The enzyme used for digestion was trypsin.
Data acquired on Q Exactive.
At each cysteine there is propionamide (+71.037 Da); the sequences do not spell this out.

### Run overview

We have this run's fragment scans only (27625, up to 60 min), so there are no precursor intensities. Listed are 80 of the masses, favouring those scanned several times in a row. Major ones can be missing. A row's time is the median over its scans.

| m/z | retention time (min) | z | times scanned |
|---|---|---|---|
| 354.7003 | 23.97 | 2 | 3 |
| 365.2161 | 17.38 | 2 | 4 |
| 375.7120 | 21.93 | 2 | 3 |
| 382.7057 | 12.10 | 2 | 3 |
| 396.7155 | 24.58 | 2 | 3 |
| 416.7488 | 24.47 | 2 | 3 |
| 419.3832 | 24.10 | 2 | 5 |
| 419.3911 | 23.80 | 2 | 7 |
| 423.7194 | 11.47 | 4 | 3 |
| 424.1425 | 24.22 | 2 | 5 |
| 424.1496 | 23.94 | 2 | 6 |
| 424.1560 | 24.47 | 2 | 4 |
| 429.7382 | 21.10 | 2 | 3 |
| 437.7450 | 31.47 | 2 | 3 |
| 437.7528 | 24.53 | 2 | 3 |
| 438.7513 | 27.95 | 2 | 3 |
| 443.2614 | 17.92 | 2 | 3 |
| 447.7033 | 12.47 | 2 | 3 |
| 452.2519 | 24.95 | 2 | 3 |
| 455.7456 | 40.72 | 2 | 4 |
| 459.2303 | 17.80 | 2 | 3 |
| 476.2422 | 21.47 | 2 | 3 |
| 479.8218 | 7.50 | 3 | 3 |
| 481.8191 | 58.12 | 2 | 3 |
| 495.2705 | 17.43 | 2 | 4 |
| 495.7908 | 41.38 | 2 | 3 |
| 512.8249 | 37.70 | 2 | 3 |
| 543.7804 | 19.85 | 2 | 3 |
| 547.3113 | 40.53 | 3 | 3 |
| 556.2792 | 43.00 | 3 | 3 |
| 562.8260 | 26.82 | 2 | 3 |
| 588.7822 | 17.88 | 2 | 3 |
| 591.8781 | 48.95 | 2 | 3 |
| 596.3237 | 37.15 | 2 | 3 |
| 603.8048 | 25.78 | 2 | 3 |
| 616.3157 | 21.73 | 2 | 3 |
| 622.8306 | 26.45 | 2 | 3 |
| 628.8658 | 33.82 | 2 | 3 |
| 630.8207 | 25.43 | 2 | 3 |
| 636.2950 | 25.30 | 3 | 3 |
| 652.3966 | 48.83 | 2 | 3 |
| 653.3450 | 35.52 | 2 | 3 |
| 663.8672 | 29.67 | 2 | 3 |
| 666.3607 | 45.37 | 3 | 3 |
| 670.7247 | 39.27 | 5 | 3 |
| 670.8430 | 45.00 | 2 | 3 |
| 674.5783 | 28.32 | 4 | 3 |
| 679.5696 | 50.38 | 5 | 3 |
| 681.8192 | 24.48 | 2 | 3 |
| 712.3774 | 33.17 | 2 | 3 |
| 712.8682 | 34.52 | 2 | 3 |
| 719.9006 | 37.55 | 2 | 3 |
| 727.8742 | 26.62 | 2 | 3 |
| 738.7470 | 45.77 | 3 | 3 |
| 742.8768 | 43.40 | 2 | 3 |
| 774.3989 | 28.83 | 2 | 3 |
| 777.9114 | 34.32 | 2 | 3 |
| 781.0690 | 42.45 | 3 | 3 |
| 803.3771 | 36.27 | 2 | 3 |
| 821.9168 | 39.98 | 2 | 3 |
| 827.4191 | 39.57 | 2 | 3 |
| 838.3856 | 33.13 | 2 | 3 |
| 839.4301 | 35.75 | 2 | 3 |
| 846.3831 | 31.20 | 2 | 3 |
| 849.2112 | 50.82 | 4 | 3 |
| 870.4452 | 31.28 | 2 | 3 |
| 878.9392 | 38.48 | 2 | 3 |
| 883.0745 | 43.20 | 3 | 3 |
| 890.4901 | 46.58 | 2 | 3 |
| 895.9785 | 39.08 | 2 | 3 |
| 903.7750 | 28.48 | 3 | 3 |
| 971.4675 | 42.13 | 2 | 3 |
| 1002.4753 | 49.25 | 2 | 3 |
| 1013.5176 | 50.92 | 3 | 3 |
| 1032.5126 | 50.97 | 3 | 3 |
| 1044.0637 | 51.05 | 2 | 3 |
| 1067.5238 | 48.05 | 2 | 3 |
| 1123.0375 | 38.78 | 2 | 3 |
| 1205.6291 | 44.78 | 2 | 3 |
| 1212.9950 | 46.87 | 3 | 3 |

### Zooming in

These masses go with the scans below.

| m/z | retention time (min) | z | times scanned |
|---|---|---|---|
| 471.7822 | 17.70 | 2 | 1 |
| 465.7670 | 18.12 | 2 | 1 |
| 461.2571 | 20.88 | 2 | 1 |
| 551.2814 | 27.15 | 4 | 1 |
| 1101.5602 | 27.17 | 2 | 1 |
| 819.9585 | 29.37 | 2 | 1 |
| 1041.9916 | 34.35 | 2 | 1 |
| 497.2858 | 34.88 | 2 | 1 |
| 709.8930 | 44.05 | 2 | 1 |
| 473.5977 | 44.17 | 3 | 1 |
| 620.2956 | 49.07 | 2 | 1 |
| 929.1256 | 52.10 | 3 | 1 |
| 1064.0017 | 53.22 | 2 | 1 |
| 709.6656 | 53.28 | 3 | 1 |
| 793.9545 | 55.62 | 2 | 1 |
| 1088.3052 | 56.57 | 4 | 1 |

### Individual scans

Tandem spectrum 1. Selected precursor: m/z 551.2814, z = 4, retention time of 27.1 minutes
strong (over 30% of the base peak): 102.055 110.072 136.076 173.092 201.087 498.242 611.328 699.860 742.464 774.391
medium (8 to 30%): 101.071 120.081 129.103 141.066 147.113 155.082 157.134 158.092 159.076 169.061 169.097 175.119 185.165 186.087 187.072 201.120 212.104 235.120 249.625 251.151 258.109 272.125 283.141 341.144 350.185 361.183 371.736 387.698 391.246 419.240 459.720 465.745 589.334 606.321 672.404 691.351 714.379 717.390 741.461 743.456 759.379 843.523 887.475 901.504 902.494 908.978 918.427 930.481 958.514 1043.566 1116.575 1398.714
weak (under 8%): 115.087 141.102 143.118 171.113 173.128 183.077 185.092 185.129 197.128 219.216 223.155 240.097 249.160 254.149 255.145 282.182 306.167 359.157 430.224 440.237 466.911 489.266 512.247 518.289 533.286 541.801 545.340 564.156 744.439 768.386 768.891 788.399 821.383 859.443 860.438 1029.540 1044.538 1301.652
Candidates:
1. AEANPALHPGQSAAIYLHGER (secure)
Explained peaks:
101.071 → imm(Q)
102.055 → imm(E)
110.072 → imm(H)
136.076 → imm(Y)
141.066 → int(SA-H2O)
141.102 → int(PA-CO)
155.082 → int(PG)
157.134 → int(AL-CO)
158.092 → y1-NH3
159.076 → int(SA)
169.061 → int(GE-H2O)
169.097 → int(PA)
173.092 → a2
175.119 → y1
183.077 → b2-H2O
185.129 → int(AL)
186.087 → int(AN)
187.072 → int(GE)
201.087 → b2
212.104 → int(NP)
223.155 → int(LH-CO)
235.120 → int(HP)
249.625 → y4++
251.151 → int(LH)
272.125 → b3
282.182 → int(PAL)
283.141 → int(ANP)
306.167 → y5++
361.183 → y3
387.698 → y6++
419.240 → int(PALH)
466.911 → y13+++
498.242 → y4
512.247 → int(PGQSAA)
606.321 → y17+++
611.328 → y5
691.351 → y13-NH3++
699.860 → y13++
759.379 → y14-H2O++
768.386 → y14++
768.891 → y14++ M+1
774.391 → y6
887.475 → y7
908.978 → y17++
958.514 → y8
1029.540 → y9
1116.575 → y10
1301.652 → y12
1398.714 → y13

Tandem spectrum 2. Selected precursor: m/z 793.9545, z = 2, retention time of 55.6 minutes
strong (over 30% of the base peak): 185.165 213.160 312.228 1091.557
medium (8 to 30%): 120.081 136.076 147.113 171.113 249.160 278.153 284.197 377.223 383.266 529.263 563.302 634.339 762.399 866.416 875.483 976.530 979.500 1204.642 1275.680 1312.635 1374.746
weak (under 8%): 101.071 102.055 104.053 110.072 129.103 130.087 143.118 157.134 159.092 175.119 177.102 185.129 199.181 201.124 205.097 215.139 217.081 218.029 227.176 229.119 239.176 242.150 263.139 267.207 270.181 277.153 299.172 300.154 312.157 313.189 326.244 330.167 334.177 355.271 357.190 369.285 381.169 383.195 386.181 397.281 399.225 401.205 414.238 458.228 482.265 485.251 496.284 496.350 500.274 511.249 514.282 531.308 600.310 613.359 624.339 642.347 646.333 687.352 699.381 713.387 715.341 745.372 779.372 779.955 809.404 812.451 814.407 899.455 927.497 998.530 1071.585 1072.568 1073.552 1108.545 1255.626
Candidates:
1. VLVAIDTLQAWVMK (secure)
Explained peaks:
101.071 → imm(Q)
104.053 → imm(M)
129.103 → y1-H2O
130.087 → y1-NH3
143.118 → int(VA-CO)
147.113 → y1
157.134 → int(AI-CO)
159.092 → imm(W)
171.113 → int(VA)
185.129 → int(AI)
185.165 → a2
201.124 → int(ID-CO)
213.160 → b2
215.139 → int(TL)
217.081 → int(DT)
229.119 → int(ID)
242.150 → int(LQ)
278.153 → y2
284.197 → int(LVA)
300.154 → int(AID)
312.157 → int(IDT-H2O)
312.228 → b3
313.189 → int(LQA)
330.167 → int(IDT)
355.271 → a4
357.190 → int(AWV)
377.223 → y3
383.266 → b4
386.181 → int(QAW)
397.281 → int(LVAI)
399.225 → int(VAID)
401.205 → int(AIDT)
414.238 → int(TLQA)
458.228 → int(DTLQ)
485.251 → int(QAWV)
496.350 → b5
563.302 → y4
634.339 → y5
745.372 → y6-NH3
762.399 → y6
875.483 → y7
976.530 → y8
1073.552 → y9-H2O
1091.557 → y9
1204.642 → y10
1275.680 → y11
1374.746 → y12

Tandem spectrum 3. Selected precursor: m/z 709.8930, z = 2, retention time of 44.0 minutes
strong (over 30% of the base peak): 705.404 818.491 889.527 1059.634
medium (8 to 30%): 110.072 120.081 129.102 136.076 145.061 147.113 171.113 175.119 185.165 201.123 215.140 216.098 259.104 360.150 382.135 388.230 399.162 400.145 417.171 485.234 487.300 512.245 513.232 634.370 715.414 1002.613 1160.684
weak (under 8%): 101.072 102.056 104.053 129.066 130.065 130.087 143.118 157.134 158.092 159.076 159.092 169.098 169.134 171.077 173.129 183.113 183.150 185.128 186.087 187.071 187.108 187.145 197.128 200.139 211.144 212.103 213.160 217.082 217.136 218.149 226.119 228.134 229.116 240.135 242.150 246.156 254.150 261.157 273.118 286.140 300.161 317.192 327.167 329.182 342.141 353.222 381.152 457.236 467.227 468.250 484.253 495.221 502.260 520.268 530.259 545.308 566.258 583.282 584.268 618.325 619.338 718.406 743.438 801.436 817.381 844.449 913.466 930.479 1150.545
Candidates:
1. SGNTGIALAFVAAAR (secure)
Explained peaks:
120.081 → imm(F)
143.118 → int(GI-CO)
145.061 → b2
157.134 → int(IA-CO)
158.092 → y1-NH3
159.076 → int(TG)
171.113 → int(GI)
175.119 → y1
185.128 → int(IA)
216.098 → int(NT)
242.150 → int(GIA)
246.156 → y2
259.104 → b3
273.118 → int(GNT)
317.192 → y3
342.141 → b4-H2O
360.150 → b4
388.230 → y4
399.162 → b5-H2O
400.145 → b5-NH3
417.171 → b5
487.300 → y5
502.260 → a6
512.245 → b6-H2O
513.232 → b6-NH3
530.259 → b6
583.282 → b7-H2O
584.268 → b7-NH3
634.370 → y6
705.404 → y7
818.491 → y8
889.527 → y9
1002.613 → y10
1059.634 → y11
1160.684 → y12

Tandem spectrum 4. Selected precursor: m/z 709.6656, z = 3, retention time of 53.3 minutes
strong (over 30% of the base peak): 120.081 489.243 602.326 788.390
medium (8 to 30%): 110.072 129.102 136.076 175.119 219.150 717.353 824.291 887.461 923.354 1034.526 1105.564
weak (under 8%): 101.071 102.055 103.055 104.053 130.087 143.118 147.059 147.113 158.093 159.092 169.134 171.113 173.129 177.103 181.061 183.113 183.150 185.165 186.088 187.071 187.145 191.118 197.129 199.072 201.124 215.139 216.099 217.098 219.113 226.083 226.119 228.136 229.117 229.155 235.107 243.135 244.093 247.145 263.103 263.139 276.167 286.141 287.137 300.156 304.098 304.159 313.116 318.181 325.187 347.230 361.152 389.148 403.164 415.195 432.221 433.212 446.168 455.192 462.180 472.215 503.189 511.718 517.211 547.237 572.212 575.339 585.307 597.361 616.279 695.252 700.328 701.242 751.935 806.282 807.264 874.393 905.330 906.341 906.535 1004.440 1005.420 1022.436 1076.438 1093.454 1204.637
Candidates:
1. ENYGGCEVVAFVADIGQER (secure)
Explained peaks:
101.071 → imm(Q)
102.055 → a1
120.081 → imm(F)
136.076 → imm(Y)
143.118 → int(VA-CO)
158.093 → y1-NH3
171.113 → int(VA)
175.119 → y1
186.088 → int(GQ)
187.071 → int(AD)
191.118 → int(AF-CO)
201.124 → int(EV-CO)
216.099 → a2
219.113 → int(AF)
219.150 → int(FV-CO)
226.083 → b2-H2O
229.117 → int(EV)
244.093 → b2
247.145 → int(FV)
286.141 → int(VAD)
287.137 → y2-NH3
300.156 → int(ADI)
304.098 → int(CE)
304.159 → y2
318.181 → int(VAF)
389.148 → b3-H2O
403.164 → int(CEV)
415.195 → y3-NH3
432.221 → y3
433.212 → int(FVAD)
446.168 → b4-H2O
472.215 → y4-NH3
489.243 → y4
503.189 → b5-H2O
602.326 → y5
695.252 → b6
700.328 → y6-NH3
717.353 → y6
788.390 → y7
806.282 → b7-H2O
807.264 → b7-NH3
824.291 → b7
887.461 → y8
923.354 → b8
1022.436 → b9
1034.526 → y9
1076.438 → b10-NH3
1093.454 → b10
1105.564 → y10
1204.637 → y11

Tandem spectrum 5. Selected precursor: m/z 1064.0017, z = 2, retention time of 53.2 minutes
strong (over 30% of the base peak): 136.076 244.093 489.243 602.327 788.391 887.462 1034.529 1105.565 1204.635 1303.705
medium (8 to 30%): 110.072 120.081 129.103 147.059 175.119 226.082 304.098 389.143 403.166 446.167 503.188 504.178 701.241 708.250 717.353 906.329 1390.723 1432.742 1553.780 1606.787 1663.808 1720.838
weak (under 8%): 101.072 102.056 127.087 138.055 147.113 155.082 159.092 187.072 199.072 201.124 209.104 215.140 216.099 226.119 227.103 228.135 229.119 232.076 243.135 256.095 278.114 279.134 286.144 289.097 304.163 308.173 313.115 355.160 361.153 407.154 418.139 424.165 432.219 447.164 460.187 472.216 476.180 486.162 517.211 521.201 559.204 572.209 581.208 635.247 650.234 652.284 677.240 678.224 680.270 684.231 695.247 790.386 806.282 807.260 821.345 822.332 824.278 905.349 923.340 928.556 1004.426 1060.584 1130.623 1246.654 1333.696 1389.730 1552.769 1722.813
The same neutral mass as scan 4, in a different charge state and at about the same time. Shared peaks include that scan's y4, y5, y6, y7, y8, y9, y10 and y11.
Candidates:
1. ENYGGCEVVAFVADIGQER (secure)
Explained peaks:
101.072 → imm(Q)
102.056 → a1
120.081 → imm(F)
136.076 → imm(Y)
175.119 → y1
187.072 → int(AD)
201.124 → int(EV-CO)
216.099 → a2
226.082 → b2-H2O
229.119 → int(EV)
232.076 → int(GC)
244.093 → b2
278.114 → int(NY)
289.097 → int(GGC)
304.098 → int(CE)
304.163 → y2
389.143 → b3-H2O
403.166 → int(CEV)
407.154 → b3
418.139 → int(GGCE)
432.219 → y3
446.167 → b4-H2O
460.187 → int(GCEV)
472.216 → y4-NH3
489.243 → y4
503.188 → b5-H2O
504.178 → b5-NH3
521.201 → b5
602.327 → y5
677.240 → b6-H2O
678.224 → b6-NH3
695.247 → b6
717.353 → y6
788.391 → y7
806.282 → b7-H2O
807.260 → b7-NH3
887.462 → y8
905.349 → b8-H2O
906.329 → b8-NH3
1004.426 → b9-H2O
1034.529 → y9
1105.565 → y10
1204.635 → y11
1303.705 → y12
1432.742 → y13
1606.787 → y14
1663.808 → y15
1720.838 → y16

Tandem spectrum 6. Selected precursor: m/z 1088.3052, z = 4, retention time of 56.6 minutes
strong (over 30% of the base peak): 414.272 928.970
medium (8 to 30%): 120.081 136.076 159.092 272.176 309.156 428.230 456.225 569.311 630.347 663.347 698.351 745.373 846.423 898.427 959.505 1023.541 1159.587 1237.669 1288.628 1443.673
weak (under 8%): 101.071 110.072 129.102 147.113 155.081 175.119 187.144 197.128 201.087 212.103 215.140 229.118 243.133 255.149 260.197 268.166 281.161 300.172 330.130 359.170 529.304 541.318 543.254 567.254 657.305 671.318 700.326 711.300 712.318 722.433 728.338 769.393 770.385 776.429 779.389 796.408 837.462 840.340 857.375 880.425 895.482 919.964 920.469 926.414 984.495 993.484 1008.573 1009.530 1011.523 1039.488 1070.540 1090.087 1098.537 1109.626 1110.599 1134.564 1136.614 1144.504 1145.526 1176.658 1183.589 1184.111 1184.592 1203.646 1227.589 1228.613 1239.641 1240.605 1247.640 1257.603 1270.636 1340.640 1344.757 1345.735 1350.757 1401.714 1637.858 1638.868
Candidates:
1. WLQDNAECIITLWDGRPIAVQPPNFIEAEITDTDPGLK (secure)
Explained peaks:
101.071 → imm(Q)
120.081 → imm(F)
129.102 → y1-H2O
147.113 → y1
155.081 → int(PG)
159.092 → imm(W)
187.144 → int(IT-CO)
197.128 → int(IT-H2O)
201.087 → int(AE)
212.103 → int(PN)
215.140 → int(IT)
243.133 → int(IE)
260.197 → y2
268.166 → int(PGL)
272.176 → a2
300.172 → b2
309.156 → int(PPN)
330.130 → int(EAE)
359.170 → int(PNF)
414.272 → y4
428.230 → b3
456.225 → int(PPNF)
529.304 → y5
543.254 → b4
569.311 → int(PPNFI)
630.347 → y6
657.305 → b5
698.351 → int(PPNFIE)
728.338 → b6
745.373 → y7
846.423 → y8
857.375 → b7
919.964 → y17-H2O++
920.469 → y17-H2O++ M+1
928.970 → y17++
959.505 → y9
993.484 → b16++
1070.540 → y10-H2O
1144.504 → b9
1159.587 → y11
1247.640 → b21++
1257.603 → b10
1288.628 → y12
1340.640 → b11-H2O
1401.714 → y13

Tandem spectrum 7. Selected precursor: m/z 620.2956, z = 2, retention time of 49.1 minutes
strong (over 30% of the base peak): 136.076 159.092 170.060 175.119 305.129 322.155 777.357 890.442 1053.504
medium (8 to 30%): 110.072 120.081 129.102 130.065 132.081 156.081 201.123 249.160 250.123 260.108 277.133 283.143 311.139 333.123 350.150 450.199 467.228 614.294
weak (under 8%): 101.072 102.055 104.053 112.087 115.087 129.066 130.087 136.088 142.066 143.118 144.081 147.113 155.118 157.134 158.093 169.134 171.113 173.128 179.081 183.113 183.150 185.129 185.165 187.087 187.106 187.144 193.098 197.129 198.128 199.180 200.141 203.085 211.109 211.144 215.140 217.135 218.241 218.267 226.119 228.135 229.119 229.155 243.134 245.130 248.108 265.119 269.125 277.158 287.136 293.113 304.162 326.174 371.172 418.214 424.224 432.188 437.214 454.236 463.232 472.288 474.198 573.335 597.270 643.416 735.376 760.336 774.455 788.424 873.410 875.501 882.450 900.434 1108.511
Candidates:
1. WYLYFYER (uncertain)
2. WYIYFYER (uncertain)
Leucine and isoleucine cannot be told apart here.
Explained peaks (best match):
102.055 → imm(E)
112.087 → imm(R-NH3)
120.081 → imm(F)
136.076 → imm(Y)
158.093 → y1-NH3
159.092 → imm(W)
175.119 → y1
265.119 → int(YE-CO)
283.143 → int(YF-CO)
287.136 → y2-NH3
293.113 → int(YE)
304.162 → y2
311.139 → int(YF)
322.155 → a2
350.150 → b2
424.224 → int(LYF)
437.214 → y6-NH3++
450.199 → y3-NH3
463.232 → b3
467.228 → y3
597.270 → y4-NH3
614.294 → y4
760.336 → y5-NH3
777.357 → y5
873.410 → y6-NH3
890.442 → y6
1053.504 → y7

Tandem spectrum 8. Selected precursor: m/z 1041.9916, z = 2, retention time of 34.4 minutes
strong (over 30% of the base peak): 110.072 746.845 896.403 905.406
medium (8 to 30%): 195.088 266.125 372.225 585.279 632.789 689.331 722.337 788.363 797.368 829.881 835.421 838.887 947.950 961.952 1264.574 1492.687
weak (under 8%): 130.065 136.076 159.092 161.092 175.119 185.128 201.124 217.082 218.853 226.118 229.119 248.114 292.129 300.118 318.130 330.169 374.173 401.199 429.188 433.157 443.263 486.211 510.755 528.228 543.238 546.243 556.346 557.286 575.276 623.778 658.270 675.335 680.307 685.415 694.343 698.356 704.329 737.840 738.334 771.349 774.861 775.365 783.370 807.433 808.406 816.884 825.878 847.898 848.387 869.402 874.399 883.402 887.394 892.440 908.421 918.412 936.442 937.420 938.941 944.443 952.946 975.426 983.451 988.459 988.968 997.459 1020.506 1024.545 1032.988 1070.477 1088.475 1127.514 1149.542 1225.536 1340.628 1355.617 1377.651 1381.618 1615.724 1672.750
Candidates:
1. HGAYGVHLGQEDLDTTDLAA (secure)
Explained peaks:
110.072 → imm(H)
136.076 → imm(Y)
161.092 → y2
185.128 → int(LA)
195.088 → b2
201.124 → int(DL-CO)
217.082 → int(DT)
229.119 → int(DL)
248.114 → b3-H2O
266.125 → b3
292.129 → int(GAY)
300.118 → int(DTT-H2O)
318.130 → int(DTT)
429.188 → b4
433.157 → int(DTTD)
486.211 → b5
510.755 → b10++
557.286 → a6
575.276 → b11++
585.279 → b6
623.778 → b12-H2O++
632.789 → b12++
689.331 → b13++
694.343 → a7
704.329 → b7-H2O
722.337 → b7
737.840 → b14-H2O++
738.334 → b14-NH3++
746.845 → b14++
788.363 → b15-H2O++
797.368 → b15++
835.421 → b8
838.887 → b16-H2O++
847.898 → b16++
892.440 → b9
896.403 → b17-H2O++
905.406 → b17++
936.442 → y18-NH3++
952.946 → b18-H2O++
961.952 → b18++
988.459 → b19-H2O++
988.968 → b19-H2O++ M+1
997.459 → b19++
1020.506 → b10
1032.988 → prec-H2O++
1149.542 → b11
1264.574 → b12
1377.651 → b13
1492.687 → b14

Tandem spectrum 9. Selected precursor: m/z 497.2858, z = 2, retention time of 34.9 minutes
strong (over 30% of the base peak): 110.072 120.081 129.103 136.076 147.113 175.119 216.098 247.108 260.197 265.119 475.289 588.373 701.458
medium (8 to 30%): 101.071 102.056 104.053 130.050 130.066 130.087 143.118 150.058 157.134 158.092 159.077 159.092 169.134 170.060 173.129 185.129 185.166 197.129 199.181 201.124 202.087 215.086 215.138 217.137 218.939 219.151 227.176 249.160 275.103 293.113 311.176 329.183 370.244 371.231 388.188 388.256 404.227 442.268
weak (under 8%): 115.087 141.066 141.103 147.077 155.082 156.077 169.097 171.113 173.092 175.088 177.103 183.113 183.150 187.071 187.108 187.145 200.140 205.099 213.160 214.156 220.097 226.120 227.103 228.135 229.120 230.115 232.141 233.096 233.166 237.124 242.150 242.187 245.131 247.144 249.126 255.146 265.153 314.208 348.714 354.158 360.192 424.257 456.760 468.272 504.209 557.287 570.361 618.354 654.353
Candidates:
1. EYLLSQLK (secure)
Explained peaks:
101.071 → imm(Q)
102.056 → a1
129.103 → y1-H2O
130.087 → y1-NH3
136.076 → imm(Y)
147.113 → y1
242.187 → y2-H2O
260.197 → y2
265.119 → a2
275.103 → b2-H2O
293.113 → b2
314.208 → int(LLS)
329.183 → int(LSQ)
370.244 → y3-H2O
371.231 → y3-NH3
388.188 → b3-H2O
388.256 → y3
442.268 → int(LLSQ)
475.289 → y4
570.361 → y5-H2O
588.373 → y5
701.458 → y6

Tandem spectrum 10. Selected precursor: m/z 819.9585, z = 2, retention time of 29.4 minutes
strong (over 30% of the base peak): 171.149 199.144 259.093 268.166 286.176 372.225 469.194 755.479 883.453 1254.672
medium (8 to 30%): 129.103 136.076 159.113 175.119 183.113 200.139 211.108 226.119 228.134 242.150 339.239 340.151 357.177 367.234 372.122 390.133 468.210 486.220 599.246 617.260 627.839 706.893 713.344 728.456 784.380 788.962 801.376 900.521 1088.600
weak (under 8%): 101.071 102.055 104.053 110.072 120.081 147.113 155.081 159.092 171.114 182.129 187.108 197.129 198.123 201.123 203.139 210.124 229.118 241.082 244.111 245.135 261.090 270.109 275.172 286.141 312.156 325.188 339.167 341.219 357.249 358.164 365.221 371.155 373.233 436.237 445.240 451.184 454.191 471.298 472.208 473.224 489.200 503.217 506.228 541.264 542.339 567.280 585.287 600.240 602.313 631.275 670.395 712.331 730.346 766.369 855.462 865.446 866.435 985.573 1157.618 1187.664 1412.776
Candidates:
1. VVSVPGDTTLQAVPQK (secure)
Explained peaks:
101.071 → imm(Q)
129.103 → y1-H2O
147.113 → y1
171.149 → a2
199.144 → b2
268.166 → b3-H2O
270.109 → int(PGD)
275.172 → y2
286.176 → b3
325.188 → int(VPQ)
367.234 → b4-H2O
371.155 → int(PGDT)
372.225 → y3
471.298 → y4
472.208 → int(PGDTT)
585.287 → int(PGDTTL)
627.839 → y12++
670.395 → y6
985.573 → y9
1157.618 → y11
1254.672 → y12
Likely also present: KVPQVSTPTLVEVSR, 2+, precursor 820.47. Ions: y1 175.119, y8 900.521, y10 1088.600, y11 1187.664, y13 1412.776

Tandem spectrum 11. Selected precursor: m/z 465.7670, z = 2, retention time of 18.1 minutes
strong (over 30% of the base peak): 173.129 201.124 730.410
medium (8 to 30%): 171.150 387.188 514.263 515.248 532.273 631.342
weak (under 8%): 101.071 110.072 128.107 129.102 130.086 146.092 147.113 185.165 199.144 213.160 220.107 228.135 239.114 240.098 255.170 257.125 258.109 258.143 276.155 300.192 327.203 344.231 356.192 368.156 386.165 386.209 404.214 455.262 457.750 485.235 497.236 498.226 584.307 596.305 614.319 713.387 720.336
Candidates:
1. SLVVQQEK (secure)
Explained peaks:
101.071 → imm(Q)
129.102 → y1-H2O
130.086 → y1-NH3
147.113 → y1
171.150 → int(VV-CO)
173.129 → a2
185.165 → int(LV-CO)
199.144 → int(VV)
201.124 → b2
213.160 → int(LV)
228.135 → int(VQ)
240.098 → int(QE-H2O)
257.125 → int(QQ)
258.109 → int(QE)
258.143 → y2-H2O
276.155 → y2
300.192 → b3
327.203 → int(VVQ)
356.192 → int(VQQ)
368.156 → int(QQE-H2O)
386.165 → int(QQE)
387.188 → y3-NH3
404.214 → y3
455.262 → int(VVQQ)
485.235 → int(VQQE)
514.263 → y4-H2O
515.248 → y4-NH3
532.273 → y4
614.319 → y5-NH3
631.342 → y5
713.387 → y6-NH3
730.410 → y6

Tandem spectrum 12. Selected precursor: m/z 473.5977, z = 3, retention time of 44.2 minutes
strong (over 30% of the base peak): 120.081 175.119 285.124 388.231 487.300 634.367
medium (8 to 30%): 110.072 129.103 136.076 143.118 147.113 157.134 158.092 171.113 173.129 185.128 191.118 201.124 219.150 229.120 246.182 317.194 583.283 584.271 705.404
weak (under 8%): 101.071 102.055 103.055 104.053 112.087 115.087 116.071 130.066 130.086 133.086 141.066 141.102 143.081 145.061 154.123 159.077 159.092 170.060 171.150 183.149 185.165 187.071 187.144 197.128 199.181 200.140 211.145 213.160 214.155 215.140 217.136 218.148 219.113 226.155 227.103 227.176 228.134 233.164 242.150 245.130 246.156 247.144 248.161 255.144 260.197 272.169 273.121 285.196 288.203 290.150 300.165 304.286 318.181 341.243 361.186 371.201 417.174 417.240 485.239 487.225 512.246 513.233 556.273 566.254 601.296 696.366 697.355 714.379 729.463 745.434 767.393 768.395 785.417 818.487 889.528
The same neutral mass as scan 3, in a different charge state and at about the same time. Shared peaks include scan 3's y2, y3, y4, y5, y6, y7, y8 and y9.
Candidates:
1. SGNTGIALAFVAAAR (secure)
Explained peaks:
112.087 → imm(R-NH3)
115.087 → int(AA-CO)
120.081 → imm(F)
141.066 → int(TG-H2O)
143.081 → int(AA)
143.118 → int(GI-CO)
145.061 → b2
157.134 → int(IA-CO)
158.092 → y1-NH3
159.077 → int(TG)
171.113 → int(GI)
175.119 → y1
185.128 → int(IA)
191.118 → int(AF-CO)
219.113 → int(AF)
219.150 → int(FV-CO)
242.150 → int(GIA)
246.156 → y2
247.144 → int(FV)
273.121 → int(GNT)
300.165 → y3-NH3
317.194 → y3
318.181 → int(AFV)
371.201 → y4-NH3
388.231 → y4
417.174 → b5
487.300 → y5
512.246 → b6-H2O
513.233 → b6-NH3
583.283 → b7-H2O
584.271 → b7-NH3
601.296 → b7
634.367 → y6
696.366 → b8-H2O
697.355 → b8-NH3
705.404 → y7
714.379 → b8
768.395 → b9-NH3
785.417 → b9
818.487 → y8
889.528 → y9

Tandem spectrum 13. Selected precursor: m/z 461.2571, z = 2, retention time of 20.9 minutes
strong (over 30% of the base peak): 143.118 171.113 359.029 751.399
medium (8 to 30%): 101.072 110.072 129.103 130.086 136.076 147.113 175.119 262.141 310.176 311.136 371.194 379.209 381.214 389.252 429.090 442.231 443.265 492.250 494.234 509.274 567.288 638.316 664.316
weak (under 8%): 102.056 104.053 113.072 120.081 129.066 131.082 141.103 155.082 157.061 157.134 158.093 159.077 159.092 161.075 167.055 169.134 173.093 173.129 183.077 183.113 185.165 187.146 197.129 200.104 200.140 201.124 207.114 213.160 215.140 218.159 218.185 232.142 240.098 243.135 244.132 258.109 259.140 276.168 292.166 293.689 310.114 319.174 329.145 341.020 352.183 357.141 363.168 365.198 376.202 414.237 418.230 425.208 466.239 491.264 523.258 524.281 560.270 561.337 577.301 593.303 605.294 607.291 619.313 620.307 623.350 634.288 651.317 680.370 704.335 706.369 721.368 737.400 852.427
Candidates:
1. AVLEQAYK (secure)
Explained peaks:
101.072 → imm(Q)
102.056 → imm(E)
129.103 → y1-H2O
130.086 → y1-NH3
136.076 → imm(Y)
143.118 → a2
147.113 → y1
171.113 → b2
185.165 → int(VL-CO)
200.104 → int(QA)
213.160 → int(VL)
215.140 → int(LE-CO)
240.098 → int(EQ-H2O)
243.135 → int(LE)
258.109 → int(EQ)
292.166 → y2-H2O
310.176 → y2
311.136 → int(EQA-H2O)
329.145 → int(EQA)
363.168 → int(QAY)
371.194 → int(LEQ)
376.202 → y6++
381.214 → y3
442.231 → int(LEQA)
491.264 → y4-H2O
492.250 → y4-NH3
509.274 → y4
620.307 → y5-H2O
638.316 → y5
751.399 → y6

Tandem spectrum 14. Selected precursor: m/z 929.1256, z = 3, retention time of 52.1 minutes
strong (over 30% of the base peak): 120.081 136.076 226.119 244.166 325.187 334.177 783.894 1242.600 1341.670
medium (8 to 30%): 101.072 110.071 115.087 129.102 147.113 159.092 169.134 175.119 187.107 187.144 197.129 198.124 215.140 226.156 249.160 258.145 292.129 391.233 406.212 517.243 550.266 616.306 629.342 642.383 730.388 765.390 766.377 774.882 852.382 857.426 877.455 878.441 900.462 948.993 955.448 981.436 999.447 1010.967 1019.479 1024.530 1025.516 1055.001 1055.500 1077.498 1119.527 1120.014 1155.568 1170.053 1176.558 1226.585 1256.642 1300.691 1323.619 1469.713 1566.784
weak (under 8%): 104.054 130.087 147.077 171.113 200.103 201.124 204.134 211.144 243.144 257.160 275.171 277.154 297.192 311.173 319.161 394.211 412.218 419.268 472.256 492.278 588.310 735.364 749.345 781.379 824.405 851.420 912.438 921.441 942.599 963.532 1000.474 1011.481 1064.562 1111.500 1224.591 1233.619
Candidates:
1. LGYLTEAQFDEWVRPEAMVGSMQK (probable)
Explained peaks:
101.072 → imm(Q)
104.054 → imm(M)
120.081 → imm(F)
129.102 → y1-H2O
130.087 → y1-NH3
136.076 → imm(Y)
147.113 → y1
159.092 → imm(W)
171.113 → b2
257.160 → y2-H2O
258.145 → y2-NH3
275.171 → y2
334.177 → b3
406.212 → y3
550.266 → y5
730.388 → b7-H2O
824.405 → y14++
851.420 → y8
955.448 → y16++
1010.967 → y17-NH3++
1019.479 → y17++
1055.001 → y18++
1055.500 → y18++ M+1
1077.498 → y10
1119.527 → y19++
1170.053 → y20++
1226.585 → y21++
1233.619 → y11

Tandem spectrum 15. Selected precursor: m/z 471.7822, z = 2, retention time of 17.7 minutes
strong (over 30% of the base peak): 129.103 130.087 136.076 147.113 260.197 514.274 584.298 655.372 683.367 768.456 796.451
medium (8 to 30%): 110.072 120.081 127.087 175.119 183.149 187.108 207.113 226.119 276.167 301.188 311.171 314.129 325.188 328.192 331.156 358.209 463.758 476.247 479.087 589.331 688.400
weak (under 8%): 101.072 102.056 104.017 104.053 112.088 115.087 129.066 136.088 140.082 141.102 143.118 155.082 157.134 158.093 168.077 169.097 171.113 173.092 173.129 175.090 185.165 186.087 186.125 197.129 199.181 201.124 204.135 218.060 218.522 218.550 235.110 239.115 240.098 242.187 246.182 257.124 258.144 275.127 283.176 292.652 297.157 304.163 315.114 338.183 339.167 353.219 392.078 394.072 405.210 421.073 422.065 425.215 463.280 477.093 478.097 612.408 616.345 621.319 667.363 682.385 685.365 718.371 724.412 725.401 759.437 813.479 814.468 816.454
Candidates:
1. CRPVGVLK (probable)
Explained peaks:
112.088 → imm(R-NH3)
129.103 → y1-H2O
130.087 → y1-NH3
147.113 → y1
242.187 → y2-H2O
260.197 → y2
292.652 → b5++
314.129 → b2-NH3
331.156 → b2
353.219 → int(PVGV)
584.298 → b5
612.408 → y6
655.372 → a6
683.367 → b6
768.456 → a7
796.451 → b7

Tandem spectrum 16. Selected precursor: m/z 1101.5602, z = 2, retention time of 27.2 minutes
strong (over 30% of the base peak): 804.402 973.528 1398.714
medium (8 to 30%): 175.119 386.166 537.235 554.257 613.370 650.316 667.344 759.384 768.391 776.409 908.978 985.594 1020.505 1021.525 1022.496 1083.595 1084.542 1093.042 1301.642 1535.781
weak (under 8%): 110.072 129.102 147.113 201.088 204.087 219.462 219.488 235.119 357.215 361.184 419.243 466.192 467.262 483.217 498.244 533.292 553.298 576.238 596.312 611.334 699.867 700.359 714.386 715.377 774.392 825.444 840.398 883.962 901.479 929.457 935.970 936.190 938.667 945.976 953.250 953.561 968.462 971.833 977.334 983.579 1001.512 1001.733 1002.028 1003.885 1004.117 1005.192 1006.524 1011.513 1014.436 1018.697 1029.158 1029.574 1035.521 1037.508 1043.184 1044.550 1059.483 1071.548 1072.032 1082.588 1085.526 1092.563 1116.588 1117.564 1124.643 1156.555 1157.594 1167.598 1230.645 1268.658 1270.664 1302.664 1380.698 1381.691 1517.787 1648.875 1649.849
Same neutral mass as scan 1, in a different charge state and at about the same time. Recurring here: that scan's y4, y5, y6, y10, y13, y13++, y14++ and y17++.
Candidates:
1. AEANPALHPGQSAAIYLHGER (secure)
Explained peaks:
110.072 → imm(H)
175.119 → y1
201.088 → b2
235.119 → int(HP)
361.184 → y3
386.166 → b4
419.243 → int(PALH)
466.192 → b5-NH3
483.217 → b5
498.244 → y4
537.235 → b6-NH3
554.257 → b6
611.334 → y5
650.316 → b7-NH3
667.344 → b7
699.867 → y13++
759.384 → y14-H2O++
768.391 → y14++
774.392 → y6
776.409 → a8
804.402 → b8
908.978 → y17++
1001.512 → y19++
1092.563 → prec-H2O++
1093.042 → prec-NH3++
1116.588 → y10
1156.555 → b12-NH3
1380.698 → y13-H2O
1381.691 → y13-NH3
1398.714 → y13
1517.787 → y14-H2O
1535.781 → y14
1648.875 → y15

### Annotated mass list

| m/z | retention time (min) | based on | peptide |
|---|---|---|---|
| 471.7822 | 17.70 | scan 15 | CRPVGVLK |
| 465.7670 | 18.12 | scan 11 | SLVVQQEK |
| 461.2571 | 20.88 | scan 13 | AVLEQAYK |
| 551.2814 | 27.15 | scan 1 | AEANPALHPGQSAAIYLHGER |
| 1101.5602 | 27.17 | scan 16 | AEANPALHPGQSAAIYLHGER |
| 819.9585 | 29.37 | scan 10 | VVSVPGDTTLQAVPQK |
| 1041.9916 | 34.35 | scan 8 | HGAYGVHLGQEDLDTTDLAA |
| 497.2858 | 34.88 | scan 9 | EYLLSQLK |
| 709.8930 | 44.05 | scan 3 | SGNTGIALAFVAAAR |
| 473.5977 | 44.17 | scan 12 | SGNTGIALAFVAAAR |
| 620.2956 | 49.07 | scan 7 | WYLYFYER (I or L uncertain) |
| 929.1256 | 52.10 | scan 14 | LGYLTEAQFDEWVRPEAMVGSMQK |
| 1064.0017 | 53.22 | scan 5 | ENYGGCEVVAFVADIGQER |
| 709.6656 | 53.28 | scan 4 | ENYGGCEVVAFVADIGQER |
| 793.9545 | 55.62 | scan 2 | VLVAIDTLQAWVMK |
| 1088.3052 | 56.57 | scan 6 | WLQDNAECIITLWDGRPIAVQPPNFIEAEITDTDPGLK |